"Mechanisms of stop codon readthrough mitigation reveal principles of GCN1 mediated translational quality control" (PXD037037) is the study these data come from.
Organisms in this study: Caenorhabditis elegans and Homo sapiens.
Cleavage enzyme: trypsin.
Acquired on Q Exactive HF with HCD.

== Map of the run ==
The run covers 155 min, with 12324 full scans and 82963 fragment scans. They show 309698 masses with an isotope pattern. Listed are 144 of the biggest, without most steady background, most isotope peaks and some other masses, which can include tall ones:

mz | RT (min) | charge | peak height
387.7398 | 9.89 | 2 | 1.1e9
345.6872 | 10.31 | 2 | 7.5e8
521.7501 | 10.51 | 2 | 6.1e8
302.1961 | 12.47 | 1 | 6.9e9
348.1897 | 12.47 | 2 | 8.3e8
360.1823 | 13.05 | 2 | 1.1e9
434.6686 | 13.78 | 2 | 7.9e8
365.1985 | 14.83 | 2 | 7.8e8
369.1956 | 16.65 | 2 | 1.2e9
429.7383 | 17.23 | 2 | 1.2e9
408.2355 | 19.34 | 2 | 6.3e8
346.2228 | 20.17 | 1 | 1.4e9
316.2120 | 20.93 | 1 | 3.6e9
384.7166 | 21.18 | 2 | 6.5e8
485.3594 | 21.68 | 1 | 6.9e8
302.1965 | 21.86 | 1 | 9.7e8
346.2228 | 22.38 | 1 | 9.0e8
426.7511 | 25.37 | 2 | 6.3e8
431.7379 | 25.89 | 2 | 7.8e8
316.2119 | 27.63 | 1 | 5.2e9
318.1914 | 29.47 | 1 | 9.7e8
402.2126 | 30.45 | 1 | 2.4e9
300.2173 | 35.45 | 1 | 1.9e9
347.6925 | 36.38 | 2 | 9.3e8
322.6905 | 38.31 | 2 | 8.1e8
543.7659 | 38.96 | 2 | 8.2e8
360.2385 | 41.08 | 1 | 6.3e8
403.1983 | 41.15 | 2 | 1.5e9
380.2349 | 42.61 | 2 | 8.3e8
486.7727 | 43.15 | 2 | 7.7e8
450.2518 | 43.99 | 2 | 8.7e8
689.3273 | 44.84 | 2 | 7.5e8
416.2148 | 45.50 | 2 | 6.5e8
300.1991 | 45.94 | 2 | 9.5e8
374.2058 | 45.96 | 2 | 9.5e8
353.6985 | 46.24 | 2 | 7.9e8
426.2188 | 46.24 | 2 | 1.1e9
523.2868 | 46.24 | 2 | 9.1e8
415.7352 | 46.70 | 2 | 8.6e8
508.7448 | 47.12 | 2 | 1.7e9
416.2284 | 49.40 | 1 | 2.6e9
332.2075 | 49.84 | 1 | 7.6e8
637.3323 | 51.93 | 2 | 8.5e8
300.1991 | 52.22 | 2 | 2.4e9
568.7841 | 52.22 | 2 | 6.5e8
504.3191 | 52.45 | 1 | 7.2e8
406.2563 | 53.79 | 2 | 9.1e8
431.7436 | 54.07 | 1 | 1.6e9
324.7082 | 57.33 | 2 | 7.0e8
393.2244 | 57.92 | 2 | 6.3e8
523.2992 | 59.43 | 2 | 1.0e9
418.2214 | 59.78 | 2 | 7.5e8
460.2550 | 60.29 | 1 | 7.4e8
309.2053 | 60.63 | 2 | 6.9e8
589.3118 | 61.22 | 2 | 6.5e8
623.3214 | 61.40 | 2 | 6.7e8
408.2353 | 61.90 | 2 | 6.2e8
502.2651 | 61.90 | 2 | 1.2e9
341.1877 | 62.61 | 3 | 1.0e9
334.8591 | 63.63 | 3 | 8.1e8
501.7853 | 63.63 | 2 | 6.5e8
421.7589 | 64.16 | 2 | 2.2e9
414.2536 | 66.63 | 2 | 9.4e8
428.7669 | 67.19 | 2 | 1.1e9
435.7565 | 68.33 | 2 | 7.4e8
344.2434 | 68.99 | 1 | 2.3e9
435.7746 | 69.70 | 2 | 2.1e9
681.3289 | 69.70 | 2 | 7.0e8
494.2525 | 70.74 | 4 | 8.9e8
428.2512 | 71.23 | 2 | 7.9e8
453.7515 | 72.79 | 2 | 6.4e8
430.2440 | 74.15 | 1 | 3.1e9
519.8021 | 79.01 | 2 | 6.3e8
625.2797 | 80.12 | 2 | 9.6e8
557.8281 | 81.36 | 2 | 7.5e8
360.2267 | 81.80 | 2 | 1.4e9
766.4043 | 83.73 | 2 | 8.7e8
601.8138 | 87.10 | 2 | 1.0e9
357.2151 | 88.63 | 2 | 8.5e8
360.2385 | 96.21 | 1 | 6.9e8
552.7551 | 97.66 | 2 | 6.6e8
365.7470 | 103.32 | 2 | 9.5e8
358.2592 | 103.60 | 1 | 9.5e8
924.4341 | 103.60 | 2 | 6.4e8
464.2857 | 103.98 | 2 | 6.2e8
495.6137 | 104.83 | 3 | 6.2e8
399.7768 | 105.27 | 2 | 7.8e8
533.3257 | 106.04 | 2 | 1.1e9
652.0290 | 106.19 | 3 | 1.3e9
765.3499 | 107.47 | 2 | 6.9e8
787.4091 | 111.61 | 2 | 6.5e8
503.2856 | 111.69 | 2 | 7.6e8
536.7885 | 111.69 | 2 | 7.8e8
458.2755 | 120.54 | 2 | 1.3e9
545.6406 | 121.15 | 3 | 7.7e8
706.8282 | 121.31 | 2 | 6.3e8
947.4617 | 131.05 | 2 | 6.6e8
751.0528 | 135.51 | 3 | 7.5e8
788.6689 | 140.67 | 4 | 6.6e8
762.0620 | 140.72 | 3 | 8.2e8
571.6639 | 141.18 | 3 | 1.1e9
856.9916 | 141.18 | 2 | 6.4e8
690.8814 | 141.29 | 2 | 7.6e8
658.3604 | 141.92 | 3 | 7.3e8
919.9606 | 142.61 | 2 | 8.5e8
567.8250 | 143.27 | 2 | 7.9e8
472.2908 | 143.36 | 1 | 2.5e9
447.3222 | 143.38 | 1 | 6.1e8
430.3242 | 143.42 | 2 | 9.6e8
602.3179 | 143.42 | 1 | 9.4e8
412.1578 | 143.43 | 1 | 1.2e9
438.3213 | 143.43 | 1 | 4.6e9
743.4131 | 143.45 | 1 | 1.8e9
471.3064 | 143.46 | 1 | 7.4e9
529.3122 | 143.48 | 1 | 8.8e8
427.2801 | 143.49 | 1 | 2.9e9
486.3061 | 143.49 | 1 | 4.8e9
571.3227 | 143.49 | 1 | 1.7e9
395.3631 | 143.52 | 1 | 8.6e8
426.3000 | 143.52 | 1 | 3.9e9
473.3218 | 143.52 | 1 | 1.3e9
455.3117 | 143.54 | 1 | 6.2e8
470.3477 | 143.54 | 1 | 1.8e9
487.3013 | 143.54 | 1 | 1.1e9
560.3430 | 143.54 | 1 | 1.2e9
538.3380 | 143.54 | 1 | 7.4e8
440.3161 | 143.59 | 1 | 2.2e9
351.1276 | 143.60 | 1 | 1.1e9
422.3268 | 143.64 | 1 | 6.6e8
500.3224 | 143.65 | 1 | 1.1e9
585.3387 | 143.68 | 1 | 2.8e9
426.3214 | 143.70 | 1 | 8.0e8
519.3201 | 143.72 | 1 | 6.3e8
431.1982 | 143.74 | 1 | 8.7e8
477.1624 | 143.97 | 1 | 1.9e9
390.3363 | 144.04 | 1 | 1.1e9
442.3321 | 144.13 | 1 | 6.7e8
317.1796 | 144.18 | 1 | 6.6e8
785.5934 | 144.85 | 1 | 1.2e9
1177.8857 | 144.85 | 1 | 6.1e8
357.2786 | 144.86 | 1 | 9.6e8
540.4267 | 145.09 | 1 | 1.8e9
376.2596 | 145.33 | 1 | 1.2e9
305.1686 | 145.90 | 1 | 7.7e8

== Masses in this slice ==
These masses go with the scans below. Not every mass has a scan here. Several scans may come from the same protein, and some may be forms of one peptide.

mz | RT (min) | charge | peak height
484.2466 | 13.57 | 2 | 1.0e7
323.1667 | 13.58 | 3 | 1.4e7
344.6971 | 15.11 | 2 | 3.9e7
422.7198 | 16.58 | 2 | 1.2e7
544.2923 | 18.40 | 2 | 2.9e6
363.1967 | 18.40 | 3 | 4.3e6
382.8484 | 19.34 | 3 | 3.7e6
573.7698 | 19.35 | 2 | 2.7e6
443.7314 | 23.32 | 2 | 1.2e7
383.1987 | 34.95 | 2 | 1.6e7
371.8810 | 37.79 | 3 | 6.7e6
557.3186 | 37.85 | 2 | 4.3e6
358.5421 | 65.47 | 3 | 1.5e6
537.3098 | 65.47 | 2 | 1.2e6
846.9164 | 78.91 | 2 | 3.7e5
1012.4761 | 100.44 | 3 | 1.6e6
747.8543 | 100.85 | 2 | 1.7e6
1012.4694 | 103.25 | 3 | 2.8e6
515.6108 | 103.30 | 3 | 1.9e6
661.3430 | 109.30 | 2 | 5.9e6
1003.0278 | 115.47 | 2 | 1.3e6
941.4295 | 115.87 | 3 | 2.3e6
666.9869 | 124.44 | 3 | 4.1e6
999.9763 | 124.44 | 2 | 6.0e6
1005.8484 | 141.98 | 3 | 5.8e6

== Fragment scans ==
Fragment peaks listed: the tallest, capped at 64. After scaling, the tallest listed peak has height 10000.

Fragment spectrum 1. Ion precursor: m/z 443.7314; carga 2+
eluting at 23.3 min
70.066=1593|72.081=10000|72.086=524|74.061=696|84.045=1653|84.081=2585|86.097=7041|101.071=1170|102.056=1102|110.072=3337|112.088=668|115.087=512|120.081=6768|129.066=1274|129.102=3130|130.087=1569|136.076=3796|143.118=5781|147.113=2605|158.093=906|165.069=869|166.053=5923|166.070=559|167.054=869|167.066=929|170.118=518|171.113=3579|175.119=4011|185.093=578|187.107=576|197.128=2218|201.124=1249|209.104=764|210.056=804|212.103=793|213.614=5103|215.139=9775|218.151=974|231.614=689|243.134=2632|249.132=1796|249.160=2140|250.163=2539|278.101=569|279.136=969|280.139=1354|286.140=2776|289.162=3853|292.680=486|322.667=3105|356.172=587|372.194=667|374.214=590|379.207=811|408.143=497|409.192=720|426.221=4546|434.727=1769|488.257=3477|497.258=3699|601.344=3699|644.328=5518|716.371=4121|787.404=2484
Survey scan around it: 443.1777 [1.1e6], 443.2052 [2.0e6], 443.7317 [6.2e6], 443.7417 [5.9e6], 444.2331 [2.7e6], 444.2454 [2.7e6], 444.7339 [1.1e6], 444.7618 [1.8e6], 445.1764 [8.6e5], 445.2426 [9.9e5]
Rank 1: EIFAHGGR [near certain]
From: Transthyretin-like family protein (ttr-50, G5EE48)
Assignments:
70.066=1593 n/a|72.081=10000 n/a|72.086=524 n/a|74.061=696 n/a|84.045=1653 imm E-18|84.081=2585 n/a|86.097=7041 imm L/I|101.071=1170 n/a|102.056=1102 a1|110.072=3337 imm H|112.088=668 imm R-17|115.087=512 n/a|120.081=6768 imm F|129.066=1274 n/a|129.102=3130 n/a|130.087=1569 n/a|136.076=3796 n/a|143.118=5781 n/a|147.113=2605 n/a|158.093=906 y1-17|165.069=869 n/a|166.053=5923 n/a|166.070=559 n/a|167.054=869 n/a|167.066=929 n/a|170.118=518 n/a|171.113=3579 n/a|175.119=4011 y1|185.093=578 n/a|187.107=576 n/a|197.128=2218 n/a|201.124=1249 n/a|209.104=764 internal-AH|210.056=804 n/a|212.103=793 n/a|213.614=5103 y4^2|215.139=9775 a2|218.151=974 n/a|231.614=689 n/a|243.134=2632 b2|249.132=1796 y5^2|249.160=2140 n/a|250.163=2539 n/a|278.101=569 n/a|279.136=969 n/a|280.139=1354 n/a|286.140=2776 n/a|289.162=3853 y3|292.680=486 n/a|322.667=3105 y6^2|356.172=587 internal-FAH|372.194=667 b3-18|374.214=590 n/a|379.207=811 y7^2|408.143=497 n/a|409.192=720 y4-17|426.221=4546 y4|434.727=1769 prec-18^2|488.257=3477 n/a|497.258=3699 y5|601.344=3699 n/a|644.328=5518 y6|716.371=4121 n/a|787.404=2484 n/a
Probable second peptide in the scan: VADLGQQR/2 at m/z 443.74, with b2 = 171.113, b3 = 286.140, y4 = 488.257, y5 = 601.344, y6 = 716.371, y7 = 787.404

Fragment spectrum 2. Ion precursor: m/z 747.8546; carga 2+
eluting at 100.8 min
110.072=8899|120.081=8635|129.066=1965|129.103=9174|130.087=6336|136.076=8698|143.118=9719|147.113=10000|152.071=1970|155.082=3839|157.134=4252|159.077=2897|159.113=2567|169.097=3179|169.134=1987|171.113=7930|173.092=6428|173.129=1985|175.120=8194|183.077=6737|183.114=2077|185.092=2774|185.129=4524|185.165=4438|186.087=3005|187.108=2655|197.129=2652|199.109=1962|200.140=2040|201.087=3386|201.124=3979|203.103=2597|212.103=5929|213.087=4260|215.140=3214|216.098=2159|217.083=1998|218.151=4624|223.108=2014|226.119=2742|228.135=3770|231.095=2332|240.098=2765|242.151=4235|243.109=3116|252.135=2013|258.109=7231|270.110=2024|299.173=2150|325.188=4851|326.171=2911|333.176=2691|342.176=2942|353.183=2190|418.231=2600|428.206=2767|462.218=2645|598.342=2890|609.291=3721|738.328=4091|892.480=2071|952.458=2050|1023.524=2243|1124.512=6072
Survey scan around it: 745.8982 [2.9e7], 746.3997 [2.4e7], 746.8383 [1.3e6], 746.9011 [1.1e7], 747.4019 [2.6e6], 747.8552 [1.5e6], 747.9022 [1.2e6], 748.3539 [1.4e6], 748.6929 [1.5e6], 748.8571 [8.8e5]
Rank 1: EAGLGDTIEFEDAK [near certain]
From: FHA domain-containing protein (edc-4, A0A8S4QCB9)
Assignments:
110.072=8899 n/a|120.081=8635 imm F|129.066=1965 n/a|129.103=9174 y1-18|130.087=6336 y1-17|136.076=8698 n/a|143.118=9719 n/a|147.113=10000 y1|152.071=1970 n/a|155.082=3839 n/a|157.134=4252 n/a|159.077=2897 n/a|159.113=2567 n/a|169.097=3179 n/a|169.134=1987 n/a|171.113=7930 n/a|173.092=6428 a2|173.129=1985 n/a|175.120=8194 n/a|183.077=6737 b2-18|183.114=2077 n/a|185.092=2774 n/a|185.129=4524 n/a|185.165=4438 n/a|186.087=3005 n/a|187.108=2655 n/a|197.129=2652 n/a|199.109=1962 n/a|200.140=2040 y2-18|201.087=3386 b2|201.124=3979 y2-17|203.103=2597 n/a|212.103=5929 n/a|213.087=4260 n/a|215.140=3214 n/a|216.098=2159 n/a|217.083=1998 n/a|218.151=4624 y2|223.108=2014 n/a|226.119=2742 n/a|228.135=3770 internal-GLG|231.095=2332 n/a|240.098=2765 b3-18|242.151=4235 internal-AGL|243.109=3116 n/a|252.135=2013 n/a|258.109=7231 b3|270.110=2024 n/a|299.173=2150 internal-AGLG|325.188=4851 n/a|326.171=2911 n/a|333.176=2691 y3|342.176=2942 n/a|353.183=2190 b4-18|418.231=2600 n/a|428.206=2767 b5|462.218=2645 y4|598.342=2890 n/a|609.291=3721 y5|738.328=4091 y6|892.480=2071 n/a|952.458=2050 y8|1023.524=2243 n/a|1124.512=6072 y10

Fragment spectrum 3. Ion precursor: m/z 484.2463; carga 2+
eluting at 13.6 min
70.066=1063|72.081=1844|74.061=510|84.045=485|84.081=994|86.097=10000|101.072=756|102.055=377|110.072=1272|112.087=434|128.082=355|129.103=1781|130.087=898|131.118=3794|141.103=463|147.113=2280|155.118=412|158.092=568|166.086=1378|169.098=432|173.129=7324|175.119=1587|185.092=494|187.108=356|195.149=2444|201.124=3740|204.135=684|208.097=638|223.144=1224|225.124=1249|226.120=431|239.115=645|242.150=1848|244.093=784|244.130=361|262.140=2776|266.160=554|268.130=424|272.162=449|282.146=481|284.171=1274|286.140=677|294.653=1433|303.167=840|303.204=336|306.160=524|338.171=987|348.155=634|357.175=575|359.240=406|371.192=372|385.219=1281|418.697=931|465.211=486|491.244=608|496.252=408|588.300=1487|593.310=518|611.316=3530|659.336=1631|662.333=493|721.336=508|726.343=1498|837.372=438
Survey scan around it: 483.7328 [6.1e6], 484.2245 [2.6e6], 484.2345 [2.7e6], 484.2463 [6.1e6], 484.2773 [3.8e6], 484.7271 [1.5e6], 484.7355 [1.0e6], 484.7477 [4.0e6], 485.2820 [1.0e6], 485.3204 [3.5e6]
Rank 1: LQDPETHK [near certain]
From: DUF148 domain-containing protein (CELE_K02B7.3, O45637)
Assignments:
70.066=1063 imm P|72.081=1844 n/a|74.061=510 imm T|84.045=485 imm E-18|84.081=994 imm K-17|86.097=10000 imm L/I|101.072=756 imm Q|102.055=377 imm E|110.072=1272 imm H|112.087=434 n/a|128.082=355 n/a|129.103=1781 y1-18|130.087=898 y1-17|131.118=3794 n/a|141.103=463 n/a|147.113=2280 y1|155.118=412 n/a|158.092=568 n/a|166.086=1378 n/a|169.098=432 n/a|173.129=7324 n/a|175.119=1587 n/a|185.092=494 n/a|187.108=356 n/a|195.149=2444 n/a|201.124=3740 n/a|204.135=684 n/a|208.097=638 n/a|223.144=1224 n/a|225.124=1249 b2-17|226.120=431 n/a|239.115=645 n/a|242.150=1848 b2|244.093=784 n/a|244.130=361 n/a|262.140=2776 n/a|266.160=554 y2-18|268.130=424 n/a|272.162=449 n/a|282.146=481 n/a|284.171=1274 y2|286.140=677 n/a|294.653=1433 n/a|303.167=840 n/a|303.204=336 n/a|306.160=524 y5^2|338.171=987 n/a|348.155=634 n/a|357.175=575 b3|359.240=406 n/a|371.192=372 n/a|385.219=1281 y3|418.697=931 y7-18^2|465.211=486 internal-PETH|491.244=608 n/a|496.252=408 y4-18|588.300=1487 n/a|593.310=518 y5-18|611.316=3530 y5|659.336=1631 n/a|662.333=493 n/a|721.336=508 n/a|726.343=1498 y6|837.372=438 y7-17

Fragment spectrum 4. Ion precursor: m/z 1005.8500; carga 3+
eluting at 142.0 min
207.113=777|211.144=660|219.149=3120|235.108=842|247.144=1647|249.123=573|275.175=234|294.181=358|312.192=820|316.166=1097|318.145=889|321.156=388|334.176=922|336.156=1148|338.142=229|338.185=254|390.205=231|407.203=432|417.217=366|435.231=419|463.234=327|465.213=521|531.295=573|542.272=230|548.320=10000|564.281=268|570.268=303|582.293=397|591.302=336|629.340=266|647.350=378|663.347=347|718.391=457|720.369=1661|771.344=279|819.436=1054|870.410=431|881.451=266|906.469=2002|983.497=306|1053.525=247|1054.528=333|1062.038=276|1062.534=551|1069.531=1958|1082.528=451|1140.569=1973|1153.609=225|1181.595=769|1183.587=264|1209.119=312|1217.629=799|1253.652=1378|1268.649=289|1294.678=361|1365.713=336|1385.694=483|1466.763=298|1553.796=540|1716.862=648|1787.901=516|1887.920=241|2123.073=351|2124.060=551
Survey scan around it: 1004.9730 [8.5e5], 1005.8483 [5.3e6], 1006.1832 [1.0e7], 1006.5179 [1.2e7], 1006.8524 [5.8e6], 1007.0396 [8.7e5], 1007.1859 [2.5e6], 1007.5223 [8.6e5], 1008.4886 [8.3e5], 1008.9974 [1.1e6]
Rank 1: FVSFTPLTPTHAYSNVLAYSVGDPIYR [near certain]
From: CUB-like domain-containing protein (CELE_F53C11.1, Q93765)
Assignments:
207.113=777 internal-SF-28|211.144=660 internal-PL|219.149=3120 a2|235.108=842 internal-SF|247.144=1647 b2|249.123=573 internal-FT|275.175=234 n/a|294.181=358 internal-TPL-18|312.192=820 internal-TPL|316.166=1097 b3-18|318.145=889 internal-SFT-18|321.156=388 y2-17|334.176=922 b3|336.156=1148 internal-SFT|338.142=229 n/a|338.185=254 y2|390.205=231 n/a|407.203=432 internal-PTHA|417.217=366 n/a|435.231=419 n/a|463.234=327 b4-18|465.213=521 n/a|531.295=573 y4-17|542.272=230 n/a|548.320=10000 y4|564.281=268 b5-18|570.268=303 internal-PTHAY|582.293=397 b5|591.302=336 n/a|629.340=266 n/a|647.350=378 internal-PLTPTH|663.347=347 y5|718.391=457 n/a|720.369=1661 y6|771.344=279 n/a|819.436=1054 y7|870.410=431 n/a|881.451=266 n/a|906.469=2002 y8|983.497=306 n/a|1053.525=247 y19-17^2|1054.528=333 n/a|1062.038=276 y19^2|1062.534=551 y19^2 M+1|1069.531=1958 y9|1082.528=451 n/a|1140.569=1973 y10|1153.609=225 n/a|1181.595=769 n/a|1183.587=264 n/a|1209.119=312 y22-17^2|1217.629=799 y22^2|1253.652=1378 y11|1268.649=289 n/a|1294.678=361 n/a|1365.713=336 n/a|1385.694=483 n/a|1466.763=298 y13|1553.796=540 y14|1716.862=648 y15|1787.901=516 y16|1887.920=241 n/a|2123.073=351 y19|2124.060=551 y19 M+1

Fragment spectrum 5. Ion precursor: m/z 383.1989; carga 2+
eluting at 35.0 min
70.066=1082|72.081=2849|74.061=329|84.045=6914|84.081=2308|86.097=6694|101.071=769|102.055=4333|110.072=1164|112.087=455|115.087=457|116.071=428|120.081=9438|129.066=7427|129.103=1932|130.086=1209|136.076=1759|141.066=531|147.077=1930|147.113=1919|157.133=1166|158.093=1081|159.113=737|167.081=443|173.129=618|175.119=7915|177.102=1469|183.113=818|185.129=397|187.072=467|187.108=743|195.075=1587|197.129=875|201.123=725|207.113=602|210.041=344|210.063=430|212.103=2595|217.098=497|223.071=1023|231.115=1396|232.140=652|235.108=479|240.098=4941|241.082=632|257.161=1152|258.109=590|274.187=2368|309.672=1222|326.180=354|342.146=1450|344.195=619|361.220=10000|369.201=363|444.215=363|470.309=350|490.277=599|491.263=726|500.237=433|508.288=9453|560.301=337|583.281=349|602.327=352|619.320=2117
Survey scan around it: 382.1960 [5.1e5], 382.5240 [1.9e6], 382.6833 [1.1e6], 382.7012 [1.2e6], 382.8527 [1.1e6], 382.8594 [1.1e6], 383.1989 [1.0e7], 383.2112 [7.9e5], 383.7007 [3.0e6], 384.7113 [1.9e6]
Rank 1: DAAFSVR [likely]
From: SAM50-like protein gop-3 (gop-3, P46576), if the peptide is right
Assignments:
70.066=1082 n/a|72.081=2849 imm V|74.061=329 n/a|84.045=6914 n/a|84.081=2308 n/a|86.097=6694 n/a|101.071=769 n/a|102.055=4333 n/a|110.072=1164 n/a|112.087=455 imm R-17|115.087=457 n/a|116.071=428 n/a|120.081=9438 imm F|129.066=7427 n/a|129.103=1932 n/a|130.086=1209 n/a|136.076=1759 n/a|141.066=531 n/a|147.077=1930 n/a|147.113=1919 n/a|157.133=1166 n/a|158.093=1081 y1-17|159.113=737 internal-SV-28|167.081=443 n/a|173.129=618 n/a|175.119=7915 y1|177.102=1469 n/a|183.113=818 n/a|185.129=397 n/a|187.072=467 b2|187.108=743 internal-SV|195.075=1587 n/a|197.129=875 n/a|201.123=725 n/a|207.113=602 internal-FS-28|210.041=344 n/a|210.063=430 n/a|212.103=2595 n/a|217.098=497 internal-FS-18|223.071=1023 n/a|231.115=1396 n/a|232.140=652 n/a|235.108=479 internal-FS|240.098=4941 b3-18|241.082=632 n/a|257.161=1152 y2-17|258.109=590 b3|274.187=2368 y2|309.672=1222 n/a|326.180=354 n/a|342.146=1450 n/a|344.195=619 y3-17|361.220=10000 y3|369.201=363 n/a|444.215=363 n/a|470.309=350 n/a|490.277=599 y4-18|491.263=726 y4-17|500.237=433 n/a|508.288=9453 y4|560.301=337 n/a|583.281=349 n/a|602.327=352 n/a|619.320=2117 n/a

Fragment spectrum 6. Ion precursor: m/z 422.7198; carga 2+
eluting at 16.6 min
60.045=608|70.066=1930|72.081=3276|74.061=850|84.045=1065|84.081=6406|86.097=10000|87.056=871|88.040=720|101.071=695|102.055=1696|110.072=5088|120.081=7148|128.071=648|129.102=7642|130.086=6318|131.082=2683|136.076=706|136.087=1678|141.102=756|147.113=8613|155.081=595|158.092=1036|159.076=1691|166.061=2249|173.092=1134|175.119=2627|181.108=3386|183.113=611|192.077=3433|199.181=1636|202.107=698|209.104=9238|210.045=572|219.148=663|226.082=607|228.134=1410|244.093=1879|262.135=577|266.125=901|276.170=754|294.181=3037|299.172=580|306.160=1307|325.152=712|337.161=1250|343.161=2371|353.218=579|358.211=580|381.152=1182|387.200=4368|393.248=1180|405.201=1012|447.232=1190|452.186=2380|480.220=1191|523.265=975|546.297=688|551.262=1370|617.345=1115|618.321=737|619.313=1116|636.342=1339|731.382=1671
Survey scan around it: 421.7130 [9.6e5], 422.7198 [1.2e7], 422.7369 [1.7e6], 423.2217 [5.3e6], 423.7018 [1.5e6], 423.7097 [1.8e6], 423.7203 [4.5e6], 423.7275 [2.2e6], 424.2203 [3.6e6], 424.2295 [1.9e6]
Rank 1: AHQDVFK [near certain]
From: Fumarylacetoacetase (fah-1, Q94272)
Assignments:
60.045=608 n/a|70.066=1930 n/a|72.081=3276 imm V|74.061=850 n/a|84.045=1065 imm Q-17|84.081=6406 imm K-17|86.097=10000 n/a|87.056=871 n/a|88.040=720 imm D|101.071=695 imm Q|102.055=1696 n/a|110.072=5088 imm H|120.081=7148 imm F|128.071=648 n/a|129.102=7642 y1-18|130.086=6318 y1-17|131.082=2683 n/a|136.076=706 n/a|136.087=1678 n/a|141.102=756 n/a|147.113=8613 y1|155.081=595 n/a|158.092=1036 n/a|159.076=1691 n/a|166.061=2249 n/a|173.092=1134 n/a|175.119=2627 n/a|181.108=3386 a2|183.113=611 n/a|192.077=3433 n/a|199.181=1636 n/a|202.107=698 n/a|209.104=9238 b2|210.045=572 n/a|219.148=663 n/a|226.082=607 n/a|228.134=1410 n/a|244.093=1879 internal-QD|262.135=577 n/a|266.125=901 internal-HQ|276.170=754 y2-18|294.181=3037 y2|299.172=580 n/a|306.160=1307 n/a|325.152=712 n/a|337.161=1250 b3|343.161=2371 internal-QDV|353.218=579 n/a|358.211=580 n/a|381.152=1182 internal-HQD|387.200=4368 y6^2|393.248=1180 y3|405.201=1012 n/a|447.232=1190 n/a|452.186=2380 b4|480.220=1191 internal-HQDV|523.265=975 a5|546.297=688 n/a|551.262=1370 b5|617.345=1115 n/a|618.321=737 y5-18|619.313=1116 y5-17|636.342=1339 y5|731.382=1671 n/a

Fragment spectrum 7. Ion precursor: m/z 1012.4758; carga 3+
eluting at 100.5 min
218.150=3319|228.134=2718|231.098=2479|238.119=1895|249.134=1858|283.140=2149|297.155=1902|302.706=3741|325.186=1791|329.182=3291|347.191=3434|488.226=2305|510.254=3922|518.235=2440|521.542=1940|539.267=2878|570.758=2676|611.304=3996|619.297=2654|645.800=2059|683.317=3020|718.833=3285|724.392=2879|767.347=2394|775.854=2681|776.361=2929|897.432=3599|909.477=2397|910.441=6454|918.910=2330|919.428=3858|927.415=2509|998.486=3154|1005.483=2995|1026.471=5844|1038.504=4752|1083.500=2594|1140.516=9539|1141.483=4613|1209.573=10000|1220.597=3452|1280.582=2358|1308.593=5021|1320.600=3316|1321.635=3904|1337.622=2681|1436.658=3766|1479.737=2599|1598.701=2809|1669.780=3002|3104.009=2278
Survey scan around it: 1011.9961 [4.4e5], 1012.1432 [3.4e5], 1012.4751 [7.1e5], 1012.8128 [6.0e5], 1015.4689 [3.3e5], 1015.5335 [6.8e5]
Rank 1: GRGGPGGPGGFEGGPAGAGGFQGNGAGELTYEAK via the M+1 peak [near certain]
From: Transthyretin-like family protein (ttr-50, G5EE48)
Assignments:
218.150=3319 y2|228.134=2718 n/a|231.098=2479 n/a|238.119=1895 n/a|249.134=1858 n/a|283.140=2149 internal-GGPA|297.155=1902 y5-18^2|302.706=3741 n/a|325.186=1791 n/a|329.182=3291 y3-18|347.191=3434 y3|488.226=2305 n/a|510.254=3922 y4|518.235=2440 n/a|521.542=1940 n/a|539.267=2878 b7|570.758=2676 b14^2|611.304=3996 y5|619.297=2654 b15^2|645.800=2059 b16-18^2|683.317=3020 b17^2|718.833=3285 b18^2|724.392=2879 y6|767.347=2394 b20-17^2|775.854=2681 b20^2|776.361=2929 b20^2 M+1|897.432=3599 b11|909.477=2397 n/a|910.441=6454 y8|918.910=2330 n/a|919.428=3858 n/a|927.415=2509 n/a|998.486=3154 n/a|1005.483=2995 n/a|1026.471=5844 b12|1038.504=4752 y10|1083.500=2594 b13|1140.516=9539 b14|1141.483=4613 n/a|1209.573=10000 y12|1220.597=3452 n/a|1280.582=2358 n/a|1308.593=5021 b16|1320.600=3316 y13-17|1321.635=3904 n/a|1337.622=2681 y13|1436.658=3766 b18|1479.737=2599 n/a|1598.701=2809 n/a|1669.780=3002 y17|3104.009=2278 n/a

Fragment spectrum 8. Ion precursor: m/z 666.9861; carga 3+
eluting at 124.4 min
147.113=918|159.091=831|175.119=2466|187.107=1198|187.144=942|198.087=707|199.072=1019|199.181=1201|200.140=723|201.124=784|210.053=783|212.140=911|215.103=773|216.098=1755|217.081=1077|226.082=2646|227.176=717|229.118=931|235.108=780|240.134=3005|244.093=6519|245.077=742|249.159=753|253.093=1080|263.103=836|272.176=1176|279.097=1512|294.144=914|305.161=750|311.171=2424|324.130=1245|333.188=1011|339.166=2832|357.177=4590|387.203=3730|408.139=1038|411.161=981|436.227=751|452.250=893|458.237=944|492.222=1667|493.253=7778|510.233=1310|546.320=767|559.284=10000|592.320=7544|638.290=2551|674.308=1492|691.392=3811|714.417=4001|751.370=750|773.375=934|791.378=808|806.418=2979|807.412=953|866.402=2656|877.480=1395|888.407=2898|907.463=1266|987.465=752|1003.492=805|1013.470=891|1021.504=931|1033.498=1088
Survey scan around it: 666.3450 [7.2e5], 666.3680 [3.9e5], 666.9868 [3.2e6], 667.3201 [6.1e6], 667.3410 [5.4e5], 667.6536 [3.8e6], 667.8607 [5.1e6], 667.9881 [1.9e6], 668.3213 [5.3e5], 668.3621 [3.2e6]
Rank 1: ENIIYDETNTDVVGNFR [near certain]
From: Transthyretin-like family protein (ttr-50, G5EE48)
Assignments:
147.113=918 n/a|159.091=831 n/a|175.119=2466 y1|187.107=1198 internal-DV-28|187.144=942 n/a|198.087=707 n/a|199.072=1019 internal-TD-18|199.181=1201 internal-II-28|200.140=723 n/a|201.124=784 n/a|210.053=783 n/a|212.140=911 n/a|215.103=773 internal-DV|216.098=1755 a2|217.081=1077 internal-TD|226.082=2646 b2-18|227.176=717 internal-II|229.118=931 n/a|235.108=780 n/a|240.134=3005 n/a|244.093=6519 b2|245.077=742 internal-DE|249.159=753 n/a|253.093=1080 n/a|263.103=836 n/a|272.176=1176 n/a|279.097=1512 internal-YD|294.144=914 n/a|305.161=750 y2-17|311.171=2424 n/a|324.130=1245 n/a|333.188=1011 n/a|339.166=2832 b3-18|357.177=4590 b3|387.203=3730 n/a|408.139=1038 internal-YDE|411.161=981 n/a|436.227=751 y3|452.250=893 b4-18|458.237=944 n/a|492.222=1667 n/a|493.253=7778 y4|510.233=1310 n/a|546.320=767 n/a|559.284=10000 n/a|592.320=7544 y5|638.290=2551 n/a|674.308=1492 n/a|691.392=3811 y6|714.417=4001 n/a|751.370=750 n/a|773.375=934 n/a|791.378=808 n/a|806.418=2979 y7|807.412=953 n/a|866.402=2656 n/a|877.480=1395 n/a|888.407=2898 n/a|907.463=1266 y8|987.465=752 n/a|1003.492=805 y9-18|1013.470=891 n/a|1021.504=931 y9|1033.498=1088 n/a

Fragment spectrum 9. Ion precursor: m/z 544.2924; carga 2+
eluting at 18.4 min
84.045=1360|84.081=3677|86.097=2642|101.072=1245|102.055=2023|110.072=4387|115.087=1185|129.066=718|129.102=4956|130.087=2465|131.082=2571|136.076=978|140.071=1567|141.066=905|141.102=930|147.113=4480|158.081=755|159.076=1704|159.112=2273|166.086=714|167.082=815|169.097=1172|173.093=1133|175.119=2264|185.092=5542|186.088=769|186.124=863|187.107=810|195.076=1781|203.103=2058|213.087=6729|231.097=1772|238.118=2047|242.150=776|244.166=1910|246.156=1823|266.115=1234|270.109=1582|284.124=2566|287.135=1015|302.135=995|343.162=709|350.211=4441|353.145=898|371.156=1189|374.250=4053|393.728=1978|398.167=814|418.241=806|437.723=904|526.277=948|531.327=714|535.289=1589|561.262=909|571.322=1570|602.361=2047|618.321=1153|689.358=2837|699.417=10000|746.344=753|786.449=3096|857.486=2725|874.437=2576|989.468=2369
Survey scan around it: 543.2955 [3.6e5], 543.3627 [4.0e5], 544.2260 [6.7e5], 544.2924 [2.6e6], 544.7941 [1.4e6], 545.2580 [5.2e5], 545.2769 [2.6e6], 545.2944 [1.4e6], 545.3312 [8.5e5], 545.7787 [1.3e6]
Rank 1: ETASPAIRDK [near certain]
From: DUF148 domain-containing protein (CELE_K02B7.3, O45637)
Assignments:
84.045=1360 imm E-18|84.081=3677 imm K-17|86.097=2642 imm L/I|101.072=1245 n/a|102.055=2023 a1|110.072=4387 n/a|115.087=1185 n/a|129.066=718 n/a|129.102=4956 y1-18|130.087=2465 y1-17|131.082=2571 internal-AS-28|136.076=978 n/a|140.071=1567 n/a|141.066=905 internal-AS-18|141.102=930 internal-PA-28|147.113=4480 y1|158.081=755 n/a|159.076=1704 internal-AS|159.112=2273 n/a|166.086=714 n/a|167.082=815 internal-SP-18|169.097=1172 internal-PA|173.093=1133 internal-TA|175.119=2264 n/a|185.092=5542 internal-SP|186.088=769 n/a|186.124=863 n/a|187.107=810 n/a|195.076=1781 n/a|203.103=2058 a2|213.087=6729 b2-18|231.097=1772 b2|238.118=2047 n/a|242.150=776 n/a|244.166=1910 n/a|246.156=1823 n/a|266.115=1234 n/a|270.109=1582 n/a|284.124=2566 b3-18|287.135=1015 n/a|302.135=995 b3|343.162=709 n/a|350.211=4441 y6^2|353.145=898 n/a|371.156=1189 b4-18|374.250=4053 n/a|393.728=1978 y7^2|398.167=814 n/a|418.241=806 y3|437.723=904 n/a|526.277=948 n/a|531.327=714 y4|535.289=1589 prec-18^2|561.262=909 n/a|571.322=1570 n/a|602.361=2047 y5|618.321=1153 n/a|689.358=2837 n/a|699.417=10000 y6|746.344=753 n/a|786.449=3096 y7|857.486=2725 y8|874.437=2576 n/a|989.468=2369 n/a

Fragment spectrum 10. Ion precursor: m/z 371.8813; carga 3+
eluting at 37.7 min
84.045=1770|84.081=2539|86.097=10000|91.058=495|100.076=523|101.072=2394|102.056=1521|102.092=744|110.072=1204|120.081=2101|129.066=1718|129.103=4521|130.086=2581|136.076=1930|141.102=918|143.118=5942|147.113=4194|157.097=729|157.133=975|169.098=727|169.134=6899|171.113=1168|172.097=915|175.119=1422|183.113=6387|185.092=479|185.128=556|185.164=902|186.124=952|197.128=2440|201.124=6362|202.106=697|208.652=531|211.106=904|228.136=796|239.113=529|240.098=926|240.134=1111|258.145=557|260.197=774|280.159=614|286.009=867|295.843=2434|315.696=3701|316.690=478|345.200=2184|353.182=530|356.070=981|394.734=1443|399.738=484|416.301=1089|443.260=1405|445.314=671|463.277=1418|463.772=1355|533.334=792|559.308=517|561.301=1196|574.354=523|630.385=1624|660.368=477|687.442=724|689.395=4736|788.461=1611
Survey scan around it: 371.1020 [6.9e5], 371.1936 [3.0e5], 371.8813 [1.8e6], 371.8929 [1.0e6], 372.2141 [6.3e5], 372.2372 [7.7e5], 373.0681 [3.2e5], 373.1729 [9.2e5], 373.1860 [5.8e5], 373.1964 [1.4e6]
Rank 1: EVPVGSEIRK [near certain]
From: Fumarylacetoacetase (fah-1, Q94272)
Assignments:
84.045=1770 imm E-18|84.081=2539 imm K-17|86.097=10000 imm L/I|91.058=495 n/a|100.076=523 n/a|101.072=2394 n/a|102.056=1521 a1|102.092=744 n/a|110.072=1204 n/a|120.081=2101 n/a|129.066=1718 n/a|129.103=4521 y1-18|130.086=2581 y1-17|136.076=1930 n/a|141.102=918 n/a|143.118=5942 n/a|147.113=4194 y1|157.097=729 n/a|157.133=975 n/a|169.098=727 n/a|169.134=6899 n/a|171.113=1168 n/a|172.097=915 n/a|175.119=1422 n/a|183.113=6387 n/a|185.092=479 n/a|185.128=556 n/a|185.164=902 n/a|186.124=952 n/a|197.128=2440 n/a|201.124=6362 a2|202.106=697 n/a|208.652=531 y3^2|211.106=904 b2-18|228.136=796 n/a|239.113=529 n/a|240.098=926 n/a|240.134=1111 n/a|258.145=557 n/a|260.197=774 n/a|280.159=614 n/a|286.009=867 n/a|295.843=2434 y8^3|315.696=3701 n/a|316.690=478 y5^2|345.200=2184 y6^2|353.182=530 n/a|356.070=981 n/a|394.734=1443 y7^2|399.738=484 n/a|416.301=1089 y3|443.260=1405 y8^2|445.314=671 n/a|463.277=1418 n/a|463.772=1355 n/a|533.334=792 n/a|559.308=517 n/a|561.301=1196 n/a|574.354=523 n/a|630.385=1624 n/a|660.368=477 n/a|687.442=724 n/a|689.395=4736 y6|788.461=1611 y7

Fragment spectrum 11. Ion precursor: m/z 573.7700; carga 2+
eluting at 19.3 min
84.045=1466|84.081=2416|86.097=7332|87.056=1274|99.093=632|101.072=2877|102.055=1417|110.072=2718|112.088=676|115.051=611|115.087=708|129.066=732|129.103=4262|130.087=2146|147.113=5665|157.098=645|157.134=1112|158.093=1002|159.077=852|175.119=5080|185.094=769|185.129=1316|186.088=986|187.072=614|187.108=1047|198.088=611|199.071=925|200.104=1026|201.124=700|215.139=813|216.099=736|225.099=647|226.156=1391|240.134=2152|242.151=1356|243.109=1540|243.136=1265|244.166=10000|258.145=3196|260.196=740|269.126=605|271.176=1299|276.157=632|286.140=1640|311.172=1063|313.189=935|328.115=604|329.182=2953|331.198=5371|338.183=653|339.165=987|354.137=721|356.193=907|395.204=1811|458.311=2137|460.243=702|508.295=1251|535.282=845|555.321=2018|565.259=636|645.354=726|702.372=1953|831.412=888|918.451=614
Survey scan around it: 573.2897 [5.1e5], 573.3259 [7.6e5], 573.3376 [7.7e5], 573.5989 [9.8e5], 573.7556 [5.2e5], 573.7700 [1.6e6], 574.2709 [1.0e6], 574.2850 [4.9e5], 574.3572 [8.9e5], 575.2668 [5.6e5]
Rank 1: GGNSEGHLGYR [near certain]
From: FMRF-Like Peptide (flp-28, Q7YWT6)
Assignments:
84.045=1466 imm E-18|84.081=2416 n/a|86.097=7332 imm L/I|87.056=1274 a2|99.093=632 n/a|101.072=2877 n/a|102.055=1417 imm E|110.072=2718 imm H|112.088=676 imm R-17|115.051=611 b2|115.087=708 n/a|129.066=732 n/a|129.103=4262 n/a|130.087=2146 n/a|147.113=5665 n/a|157.098=645 n/a|157.134=1112 n/a|158.093=1002 y1-17|159.077=852 n/a|175.119=5080 y1|185.094=769 n/a|185.129=1316 n/a|186.088=986 n/a|187.072=614 n/a|187.108=1047 n/a|198.088=611 n/a|199.071=925 n/a|200.104=1026 n/a|201.124=700 n/a|215.139=813 n/a|216.099=736 n/a|225.099=647 n/a|226.156=1391 n/a|240.134=2152 n/a|242.151=1356 n/a|243.109=1540 n/a|243.136=1265 n/a|244.166=10000 n/a|258.145=3196 n/a|260.196=740 n/a|269.126=605 n/a|271.176=1299 n/a|276.157=632 n/a|286.140=1640 n/a|311.172=1063 n/a|313.189=935 n/a|328.115=604 n/a|329.182=2953 n/a|331.198=5371 n/a|338.183=653 y2|339.165=987 n/a|354.137=721 n/a|356.193=907 n/a|395.204=1811 y3|458.311=2137 n/a|460.243=702 n/a|508.295=1251 y4|535.282=845 n/a|555.321=2018 n/a|565.259=636 prec-17^2|645.354=726 y5|702.372=1953 y6|831.412=888 y7|918.451=614 y8

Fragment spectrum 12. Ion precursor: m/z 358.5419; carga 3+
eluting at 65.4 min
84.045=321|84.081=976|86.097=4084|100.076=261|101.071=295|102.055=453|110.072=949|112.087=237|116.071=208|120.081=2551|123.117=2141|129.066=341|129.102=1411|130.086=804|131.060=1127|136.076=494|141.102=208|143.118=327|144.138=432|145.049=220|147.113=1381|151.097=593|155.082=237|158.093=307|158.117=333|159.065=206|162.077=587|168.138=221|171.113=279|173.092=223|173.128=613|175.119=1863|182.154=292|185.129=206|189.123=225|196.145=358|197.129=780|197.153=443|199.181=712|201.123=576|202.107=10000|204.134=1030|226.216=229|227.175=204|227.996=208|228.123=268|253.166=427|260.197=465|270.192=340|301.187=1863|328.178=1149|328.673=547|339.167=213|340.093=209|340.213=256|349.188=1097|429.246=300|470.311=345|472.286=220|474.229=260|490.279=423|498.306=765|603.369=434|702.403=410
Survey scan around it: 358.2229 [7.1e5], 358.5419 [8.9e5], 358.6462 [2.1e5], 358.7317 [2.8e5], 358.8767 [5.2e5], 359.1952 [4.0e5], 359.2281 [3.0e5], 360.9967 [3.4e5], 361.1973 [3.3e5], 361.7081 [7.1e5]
Rank 1: IRVEFGAPGK [near certain]
From: CUB-like domain-containing protein (CELE_F53C11.1, Q93765)
Assignments:
84.045=321 imm E-18|84.081=976 imm K-17|86.097=4084 imm L/I|100.076=261 n/a|101.071=295 n/a|102.055=453 imm E|110.072=949 n/a|112.087=237 imm R-17|116.071=208 n/a|120.081=2551 imm F|123.117=2141 n/a|129.066=341 n/a|129.102=1411 y1-18|130.086=804 y1-17|131.060=1127 n/a|136.076=494 n/a|141.102=208 n/a|143.118=327 n/a|144.138=432 n/a|145.049=220 n/a|147.113=1381 y1|151.097=593 y3^2|155.082=237 n/a|158.093=307 n/a|158.117=333 n/a|159.065=206 n/a|162.077=587 n/a|168.138=221 n/a|171.113=279 n/a|173.092=223 n/a|173.128=613 n/a|175.119=1863 n/a|182.154=292 n/a|185.129=206 n/a|189.123=225 n/a|196.145=358 n/a|197.129=780 n/a|197.153=443 n/a|199.181=712 n/a|201.123=576 n/a|202.107=10000 n/a|204.134=1030 y2|226.216=229 n/a|227.175=204 n/a|227.996=208 n/a|228.123=268 n/a|253.166=427 b2-17|260.197=465 n/a|270.192=340 b2|301.187=1863 y3|328.178=1149 n/a|328.673=547 n/a|339.167=213 n/a|340.093=209 n/a|340.213=256 n/a|349.188=1097 n/a|429.246=300 y5|470.311=345 a4|472.286=220 n/a|474.229=260 n/a|490.279=423 n/a|498.306=765 b4|603.369=434 n/a|702.403=410 n/a

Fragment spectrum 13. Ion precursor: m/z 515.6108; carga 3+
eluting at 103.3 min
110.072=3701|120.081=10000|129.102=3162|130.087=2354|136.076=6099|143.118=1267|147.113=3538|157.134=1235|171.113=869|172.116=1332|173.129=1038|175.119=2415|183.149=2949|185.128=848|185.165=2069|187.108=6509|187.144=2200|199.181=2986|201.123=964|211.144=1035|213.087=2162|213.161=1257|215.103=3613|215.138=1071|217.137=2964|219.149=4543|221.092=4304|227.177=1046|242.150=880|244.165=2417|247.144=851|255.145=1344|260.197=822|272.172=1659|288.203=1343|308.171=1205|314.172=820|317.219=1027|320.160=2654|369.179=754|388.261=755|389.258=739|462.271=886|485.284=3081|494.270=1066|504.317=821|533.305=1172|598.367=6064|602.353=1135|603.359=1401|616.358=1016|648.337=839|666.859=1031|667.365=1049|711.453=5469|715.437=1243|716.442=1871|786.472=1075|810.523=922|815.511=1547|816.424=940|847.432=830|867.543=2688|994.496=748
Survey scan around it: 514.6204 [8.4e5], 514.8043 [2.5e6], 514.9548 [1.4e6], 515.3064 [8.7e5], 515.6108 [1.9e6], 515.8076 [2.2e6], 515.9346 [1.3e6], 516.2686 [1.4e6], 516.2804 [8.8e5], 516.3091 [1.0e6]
Rank 1: VFPDVHATM[Oxidation]ITGIK [very likely]
From: Actin-interacting protein 1 (unc-78, Q11176)
Assignments:
110.072=3701 imm H|120.081=10000 imm F|129.102=3162 y1-18|130.087=2354 y1-17|136.076=6099 n/a|143.118=1267 n/a|147.113=3538 y1|157.134=1235 n/a|171.113=869 n/a|172.116=1332 n/a|173.129=1038 n/a|175.119=2415 n/a|183.149=2949 n/a|185.128=848 n/a|185.165=2069 n/a|187.108=6509 n/a|187.144=2200 n/a|199.181=2986 n/a|201.123=964 y4-17^2|211.144=1035 n/a|213.087=2162 n/a|213.161=1257 n/a|215.103=3613 n/a|215.138=1071 n/a|217.137=2964 n/a|219.149=4543 a2|221.092=4304 n/a|227.177=1046 n/a|242.150=880 n/a|244.165=2417 n/a|247.144=851 b2|255.145=1344 n/a|260.197=822 y2|272.172=1659 n/a|288.203=1343 n/a|308.171=1205 internal-VHA|314.172=820 n/a|317.219=1027 y3|320.160=2654 n/a|369.179=754 n/a|388.261=755 n/a|389.258=739 n/a|462.271=886 y9-64^2|485.284=3081 n/a|494.270=1066 y9^2|504.317=821 n/a|533.305=1172 n/a|598.367=6064 n/a|602.353=1135 n/a|603.359=1401 n/a|616.358=1016 n/a|648.337=839 n/a|666.859=1031 n/a|667.365=1049 n/a|711.453=5469 n/a|715.437=1243 y7-64|716.442=1871 n/a|786.472=1075 y8-64|810.523=922 n/a|815.511=1547 n/a|816.424=940 n/a|847.432=830 n/a|867.543=2688 n/a|994.496=748 n/a

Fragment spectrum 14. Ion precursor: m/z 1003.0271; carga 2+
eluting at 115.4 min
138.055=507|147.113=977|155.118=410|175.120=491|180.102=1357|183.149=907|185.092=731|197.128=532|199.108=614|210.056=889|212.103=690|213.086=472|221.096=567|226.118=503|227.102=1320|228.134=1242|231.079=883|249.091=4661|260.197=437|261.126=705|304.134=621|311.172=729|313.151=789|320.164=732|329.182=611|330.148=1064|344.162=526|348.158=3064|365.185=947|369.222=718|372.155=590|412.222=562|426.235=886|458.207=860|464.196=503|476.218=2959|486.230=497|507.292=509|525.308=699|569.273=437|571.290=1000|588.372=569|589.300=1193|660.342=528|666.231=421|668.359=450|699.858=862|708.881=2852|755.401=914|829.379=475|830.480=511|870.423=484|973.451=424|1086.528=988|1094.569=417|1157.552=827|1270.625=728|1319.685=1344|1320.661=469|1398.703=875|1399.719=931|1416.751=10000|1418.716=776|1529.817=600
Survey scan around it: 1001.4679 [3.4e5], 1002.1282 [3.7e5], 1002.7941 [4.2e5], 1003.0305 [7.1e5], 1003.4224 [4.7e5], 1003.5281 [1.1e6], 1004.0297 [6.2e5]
Rank 1: M[Oxidation]TVQLPPQYTNQGSLALK [near certain]
From: Transthyretin-like family protein (ttr-50, G5EE48)
Assignments:
138.055=507 n/a|147.113=977 y1|155.118=410 n/a|175.120=491 n/a|180.102=1357 n/a|183.149=907 n/a|185.092=731 b2-64|197.128=532 n/a|199.108=614 n/a|210.056=889 n/a|212.103=690 n/a|213.086=472 n/a|221.096=567 a2|226.118=503 internal-PQ|227.102=1320 n/a|228.134=1242 internal-VQ|231.079=883 b2-18|249.091=4661 b2|260.197=437 y2|261.126=705 n/a|304.134=621 n/a|311.172=729 internal-TVQ-18|313.151=789 n/a|320.164=732 a3|329.182=611 internal-TVQ|330.148=1064 b3-18|344.162=526 n/a|348.158=3064 b3|365.185=947 n/a|369.222=718 n/a|372.155=590 n/a|412.222=562 b4-64|426.235=886 n/a|458.207=860 b4-18|464.196=503 n/a|476.218=2959 b4|486.230=497 n/a|507.292=509 n/a|525.308=699 n/a|569.273=437 n/a|571.290=1000 b5-18|588.372=569 y6|589.300=1193 b5|660.342=528 y12^2|666.231=421 n/a|668.359=450 n/a|699.858=862 n/a|708.881=2852 y13^2|755.401=914 n/a|829.379=475 n/a|830.480=511 y8|870.423=484 n/a|973.451=424 n/a|1086.528=988 n/a|1094.569=417 y10|1157.552=827 b10-18|1270.625=728 n/a|1319.685=1344 y12|1320.661=469 n/a|1398.703=875 n/a|1399.719=931 y13-17|1416.751=10000 y13|1418.716=776 n/a|1529.817=600 y14

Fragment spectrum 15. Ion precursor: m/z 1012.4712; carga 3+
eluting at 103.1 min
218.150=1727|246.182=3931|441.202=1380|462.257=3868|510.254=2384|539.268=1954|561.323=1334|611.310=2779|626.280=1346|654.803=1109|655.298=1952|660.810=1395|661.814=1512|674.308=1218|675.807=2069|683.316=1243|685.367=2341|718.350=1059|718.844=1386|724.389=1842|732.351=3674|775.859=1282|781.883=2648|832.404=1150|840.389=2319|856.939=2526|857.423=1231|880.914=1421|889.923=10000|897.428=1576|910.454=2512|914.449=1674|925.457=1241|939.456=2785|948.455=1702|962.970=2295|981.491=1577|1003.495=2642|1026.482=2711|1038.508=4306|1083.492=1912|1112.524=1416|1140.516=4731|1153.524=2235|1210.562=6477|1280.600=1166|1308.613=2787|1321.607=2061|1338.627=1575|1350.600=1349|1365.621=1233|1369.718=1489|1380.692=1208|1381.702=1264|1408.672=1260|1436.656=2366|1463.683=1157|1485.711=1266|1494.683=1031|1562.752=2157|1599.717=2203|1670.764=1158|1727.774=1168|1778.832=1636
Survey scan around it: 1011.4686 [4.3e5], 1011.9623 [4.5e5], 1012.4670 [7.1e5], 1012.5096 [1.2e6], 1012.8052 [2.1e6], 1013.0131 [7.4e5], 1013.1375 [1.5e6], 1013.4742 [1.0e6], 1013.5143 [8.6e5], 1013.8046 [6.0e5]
Rank 1: GRGGPGGPGGFEGGPAGAGGFQGN[Deamidated]GAGELTYEAK [near certain]
From: Transthyretin-like family protein (ttr-50, G5EE48)
Assignments:
218.150=1727 y2|246.182=3931 n/a|441.202=1380 n/a|462.257=3868 n/a|510.254=2384 y4|539.268=1954 b7|561.323=1334 n/a|611.310=2779 y5|626.280=1346 n/a|654.803=1109 b16^2|655.298=1952 n/a|660.810=1395 y13-18^2|661.814=1512 n/a|674.308=1218 b17-18^2|675.807=2069 n/a|683.316=1243 b17^2|685.367=2341 n/a|718.350=1059 n/a|718.844=1386 b18^2|724.389=1842 y6|732.351=3674 b10-18|775.859=1282 b20^2|781.883=2648 n/a|832.404=1150 n/a|840.389=2319 b21-18^2|856.939=2526 n/a|857.423=1231 n/a|880.914=1421 n/a|889.923=10000 n/a|897.428=1576 b11|910.454=2512 y8|914.449=1674 n/a|925.457=1241 n/a|939.456=2785 y20-18^2|948.455=1702 y20^2|962.970=2295 n/a|981.491=1577 y9|1003.495=2642 n/a|1026.482=2711 b12|1038.508=4306 y10|1083.492=1912 b13|1112.524=1416 a14|1140.516=4731 b14|1153.524=2235 y11|1210.562=6477 y12|1280.600=1166 n/a|1308.613=2787 b16|1321.607=2061 y13-17|1338.627=1575 y13|1350.600=1349 n/a|1365.621=1233 b17|1369.718=1489 n/a|1380.692=1208 n/a|1381.702=1264 n/a|1408.672=1260 a18|1436.656=2366 b18|1463.683=1157 n/a|1485.711=1266 y14|1494.683=1031 n/a|1562.752=2157 n/a|1599.717=2203 y16|1670.764=1158 y17|1727.774=1168 y18|1778.832=1636 n/a

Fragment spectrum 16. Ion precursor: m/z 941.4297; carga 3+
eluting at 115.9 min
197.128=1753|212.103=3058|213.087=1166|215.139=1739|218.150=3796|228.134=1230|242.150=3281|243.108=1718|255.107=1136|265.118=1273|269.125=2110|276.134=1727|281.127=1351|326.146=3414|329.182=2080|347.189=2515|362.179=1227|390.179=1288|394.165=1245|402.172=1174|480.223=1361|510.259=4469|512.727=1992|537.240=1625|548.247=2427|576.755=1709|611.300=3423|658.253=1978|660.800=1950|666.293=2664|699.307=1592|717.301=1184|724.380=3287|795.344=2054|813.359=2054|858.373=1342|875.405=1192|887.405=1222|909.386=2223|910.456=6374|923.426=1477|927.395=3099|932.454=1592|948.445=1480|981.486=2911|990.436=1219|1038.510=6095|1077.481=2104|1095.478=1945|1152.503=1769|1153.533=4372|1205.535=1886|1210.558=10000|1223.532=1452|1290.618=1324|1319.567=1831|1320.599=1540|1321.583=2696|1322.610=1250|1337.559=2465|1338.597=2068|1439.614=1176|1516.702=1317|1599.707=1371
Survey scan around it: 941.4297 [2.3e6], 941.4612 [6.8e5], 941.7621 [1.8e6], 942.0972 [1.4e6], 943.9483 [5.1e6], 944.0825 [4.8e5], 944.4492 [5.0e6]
Relative to scan 15, the neutral mass is about 213.12 Da lighter. Recurring here: scan 15's y6, y8, y9, y10, y11, y12, y16 and y20^2. Shifted by that mass: that scan's b7 to 326.146 (b5 here), b12 to 813.359 (b10 here), b14 to 927.395 (b12 here), b16 to 1095.478 (b14 here), b17 to 1152.503 (b15 here).
Rank 1: GGPGGPGGFEGGPAGAGGFQGN[Deamidated]GAGELTYEAK [near certain]
From: Transthyretin-like family protein (ttr-50, G5EE48)
Assignments:
197.128=1753 internal-LT-18|212.103=3058 b3|213.087=1166 n/a|215.139=1739 internal-LT|218.150=3796 y2|228.134=1230 n/a|242.150=3281 n/a|243.108=1718 internal-GAGG|255.107=1136 n/a|265.118=1273 internal-TY|269.125=2110 b4|276.134=1727 internal-FQ|281.127=1351 n/a|326.146=3414 b5|329.182=2080 y3-18|347.189=2515 y3|362.179=1227 n/a|390.179=1288 internal-GGFQ|394.165=1245 n/a|402.172=1174 n/a|480.223=1361 b7|510.259=4469 y4|512.727=1992 n/a|537.240=1625 b8|548.247=2427 n/a|576.755=1709 n/a|611.300=3423 y5|658.253=1978 n/a|660.800=1950 y13-18^2|666.293=2664 b9-18|699.307=1592 n/a|717.301=1184 n/a|724.380=3287 y6|795.344=2054 b10-18|813.359=2054 b10|858.373=1342 n/a|875.405=1192 n/a|887.405=1222 n/a|909.386=2223 b12-18|910.456=6374 y8|923.426=1477 n/a|927.395=3099 b12|932.454=1592 n/a|948.445=1480 y20^2|981.486=2911 y9|990.436=1219 n/a|1038.510=6095 y10|1077.481=2104 b14-18|1095.478=1945 b14|1152.503=1769 b15|1153.533=4372 y11|1205.535=1886 b16-18|1210.558=10000 y12|1223.532=1452 b16|1290.618=1324 n/a|1319.567=1831 b18-18|1320.599=1540 y13-18|1321.583=2696 y13-17|1322.610=1250 n/a|1337.559=2465 n/a|1338.597=2068 y13|1439.614=1176 n/a|1516.702=1317 n/a|1599.707=1371 y16

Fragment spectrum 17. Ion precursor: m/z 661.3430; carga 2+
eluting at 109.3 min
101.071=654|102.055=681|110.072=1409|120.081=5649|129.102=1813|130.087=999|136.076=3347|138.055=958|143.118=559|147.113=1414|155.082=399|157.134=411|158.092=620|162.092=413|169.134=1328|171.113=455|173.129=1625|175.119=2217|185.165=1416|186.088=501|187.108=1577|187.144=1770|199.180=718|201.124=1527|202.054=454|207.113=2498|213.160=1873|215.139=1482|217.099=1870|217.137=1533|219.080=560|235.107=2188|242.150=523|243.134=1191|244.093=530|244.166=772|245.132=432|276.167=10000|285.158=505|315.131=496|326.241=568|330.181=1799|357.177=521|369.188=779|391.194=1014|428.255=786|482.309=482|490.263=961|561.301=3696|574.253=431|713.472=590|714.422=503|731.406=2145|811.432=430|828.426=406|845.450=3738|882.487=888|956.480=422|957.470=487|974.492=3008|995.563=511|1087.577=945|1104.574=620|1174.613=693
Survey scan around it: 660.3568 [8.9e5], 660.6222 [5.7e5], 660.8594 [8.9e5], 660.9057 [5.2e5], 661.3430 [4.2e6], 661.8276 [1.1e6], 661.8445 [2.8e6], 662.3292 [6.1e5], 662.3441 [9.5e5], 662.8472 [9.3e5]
Rank 1: FSLENAVAVDTR [near certain]
From: SAM50-like protein gop-3 (gop-3, P46576)
Assignments:
101.071=654 n/a|102.055=681 imm E|110.072=1409 n/a|120.081=5649 imm F|129.102=1813 n/a|130.087=999 n/a|136.076=3347 n/a|138.055=958 n/a|143.118=559 internal-AV-28|147.113=1414 n/a|155.082=399 n/a|157.134=411 n/a|158.092=620 y1-17|162.092=413 n/a|169.134=1328 n/a|171.113=455 internal-AV|173.129=1625 internal-SL-28|175.119=2217 y1|185.165=1416 n/a|186.088=501 internal-NA|187.108=1577 n/a|187.144=1770 n/a|199.180=718 n/a|201.124=1527 internal-SL|202.054=454 n/a|207.113=2498 a2|213.160=1873 n/a|215.139=1482 internal-LE-28|217.099=1870 b2-18|217.137=1533 n/a|219.080=560 n/a|235.107=2188 b2|242.150=523 internal-AVA|243.134=1191 internal-LE|244.093=530 internal-EN|244.166=772 n/a|245.132=432 n/a|276.167=10000 y2|285.158=505 internal-NAV|315.131=496 internal-ENA|326.241=568 n/a|330.181=1799 b3-18|357.177=521 internal-LEN|369.188=779 n/a|391.194=1014 y3|428.255=786 n/a|482.309=482 n/a|490.263=961 y4|561.301=3696 y5|574.253=431 b5-17|713.472=590 n/a|714.422=503 n/a|731.406=2145 y7|811.432=430 n/a|828.426=406 y8-17|845.450=3738 y8|882.487=888 n/a|956.480=422 y9-18|957.470=487 y9-17|974.492=3008 y9|995.563=511 n/a|1087.577=945 y10|1104.574=620 n/a|1174.613=693 y11

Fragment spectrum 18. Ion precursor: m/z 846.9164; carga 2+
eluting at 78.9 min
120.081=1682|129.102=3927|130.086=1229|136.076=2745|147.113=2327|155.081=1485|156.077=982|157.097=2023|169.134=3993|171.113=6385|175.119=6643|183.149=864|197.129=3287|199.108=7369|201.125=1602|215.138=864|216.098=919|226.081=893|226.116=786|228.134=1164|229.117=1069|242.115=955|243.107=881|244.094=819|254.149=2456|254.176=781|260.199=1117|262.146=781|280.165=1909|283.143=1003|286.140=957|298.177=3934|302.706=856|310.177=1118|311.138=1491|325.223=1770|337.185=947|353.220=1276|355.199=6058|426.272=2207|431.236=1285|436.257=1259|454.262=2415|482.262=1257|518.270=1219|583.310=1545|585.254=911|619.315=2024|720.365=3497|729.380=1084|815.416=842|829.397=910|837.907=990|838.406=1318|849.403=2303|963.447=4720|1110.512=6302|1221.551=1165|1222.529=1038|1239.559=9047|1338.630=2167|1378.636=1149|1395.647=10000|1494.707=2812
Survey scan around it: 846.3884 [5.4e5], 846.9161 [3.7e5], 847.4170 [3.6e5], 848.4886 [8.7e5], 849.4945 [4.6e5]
Rank 1: TPVGVEFNETTSGAGAR [near certain]
From: CUB-like domain-containing protein (CELE_F53C11.1, Q93765)
Assignments:
120.081=1682 imm F|129.102=3927 internal-VG-28|130.086=1229 n/a|136.076=2745 n/a|147.113=2327 n/a|155.081=1485 n/a|156.077=982 n/a|157.097=2023 internal-VG|169.134=3993 internal-PV-28|171.113=6385 a2|175.119=6643 y1|183.149=864 n/a|197.129=3287 internal-PV|199.108=7369 b2|201.125=1602 internal-VE-28|215.138=864 n/a|216.098=919 internal-SGA|226.081=893 internal-NE-18|226.116=786 n/a|228.134=1164 n/a|229.117=1069 internal-VE|242.115=955 n/a|243.107=881 n/a|244.094=819 internal-NE|254.149=2456 internal-PVG|254.176=781 n/a|260.199=1117 n/a|262.146=781 n/a|280.165=1909 b3-18|283.143=1003 n/a|286.140=957 internal-GVE|298.177=3934 b3|302.706=856 n/a|310.177=1118 n/a|311.138=1491 n/a|325.223=1770 n/a|337.185=947 b4-18|353.220=1276 internal-PVGV|355.199=6058 b4|426.272=2207 a5|431.236=1285 y5|436.257=1259 b5-18|454.262=2415 b5|482.262=1257 internal-PVGVE|518.270=1219 y6|583.310=1545 b6|585.254=911 n/a|619.315=2024 y7|720.365=3497 y8|729.380=1084 n/a|815.416=842 n/a|829.397=910 n/a|837.907=990 prec-18^2|838.406=1318 prec-17^2|849.403=2303 y9|963.447=4720 y10|1110.512=6302 y11|1221.551=1165 y12-18|1222.529=1038 y12-17|1239.559=9047 y12|1338.630=2167 y13|1378.636=1149 y14-17|1395.647=10000 y14|1494.707=2812 y15

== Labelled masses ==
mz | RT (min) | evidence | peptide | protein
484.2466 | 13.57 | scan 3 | LQDPETHK | DUF148 domain-containing protein (O45637)
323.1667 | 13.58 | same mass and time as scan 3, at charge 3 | LQDPETHK | DUF148 domain-containing protein (O45637)
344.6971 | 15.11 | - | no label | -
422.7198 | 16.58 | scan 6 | AHQDVFK | fah-1
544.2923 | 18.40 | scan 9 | ETASPAIRDK | DUF148 domain-containing protein (O45637)
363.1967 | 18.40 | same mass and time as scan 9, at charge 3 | ETASPAIRDK | DUF148 domain-containing protein (O45637)
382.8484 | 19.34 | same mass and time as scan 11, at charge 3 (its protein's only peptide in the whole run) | GGNSEGHLGYR | flp-28 (rests on one peptide)
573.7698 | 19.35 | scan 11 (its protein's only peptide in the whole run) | GGNSEGHLGYR | flp-28 (rests on one peptide)
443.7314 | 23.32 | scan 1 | EIFAHGGR | ttr-50
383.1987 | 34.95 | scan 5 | DAAFSVR (uncertain) | gop-3, if the peptide is right
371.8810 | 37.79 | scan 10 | EVPVGSEIRK | fah-1
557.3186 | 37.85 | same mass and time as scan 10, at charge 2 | EVPVGSEIRK | fah-1
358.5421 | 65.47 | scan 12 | IRVEFGAPGK | CUB-like domain-containing protein (Q93765)
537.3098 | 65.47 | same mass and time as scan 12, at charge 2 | IRVEFGAPGK | CUB-like domain-containing protein (Q93765)
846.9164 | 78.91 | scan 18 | TPVGVEFNETTSGAGAR | CUB-like domain-containing protein (Q93765)
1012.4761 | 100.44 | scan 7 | GRGGPGGPGGFEGGPAGAGGFQGNGAGELTYEAK via the M+1 peak | ttr-50
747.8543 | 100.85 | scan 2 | EAGLGDTIEFEDAK | edc-4
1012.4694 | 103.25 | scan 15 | GRGGPGGPGGFEGGPAGAGGFQGN[Deamidated]GAGELTYEAK | ttr-50
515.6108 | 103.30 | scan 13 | VFPDVHATM[Oxidation]ITGIK | unc-78
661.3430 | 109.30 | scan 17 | FSLENAVAVDTR | gop-3
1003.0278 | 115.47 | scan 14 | M[Oxidation]TVQLPPQYTNQGSLALK | ttr-50
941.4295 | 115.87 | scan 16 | GGPGGPGGFEGGPAGAGGFQGN[Deamidated]GAGELTYEAK | ttr-50
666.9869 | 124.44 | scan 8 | ENIIYDETNTDVVGNFR | ttr-50
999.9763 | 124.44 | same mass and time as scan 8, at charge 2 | ENIIYDETNTDVVGNFR | ttr-50
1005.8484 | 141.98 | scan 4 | FVSFTPLTPTHAYSNVLAYSVGDPIYR | CUB-like domain-containing protein (Q93765)

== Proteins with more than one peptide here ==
- Scans 1, 7, 8, 14, 15 and 16: 5 peptides of Transthyretin-like family protein (ttr-50, G5EE48). These scans cover residues 23-56, 81-97, 131-148 and 196-203 of its 213 residues.
- Scans 3 and 9: 2 peptides of DUF148 domain-containing protein (CELE_K02B7.3, O45637). These scans cover residues 43-52 and 60-67 of its 119 residues.
- Scans 4, 12 and 18: 3 peptides of CUB-like domain-containing protein (CELE_F53C11.1, Q93765). These scans cover residues 288-314 and 401-427 of its 494 residues.
- Scans 6 and 10: 2 peptides of Fumarylacetoacetase (fah-1, Q94272). These scans cover residues 58-64 and 374-383 of its 418 residues.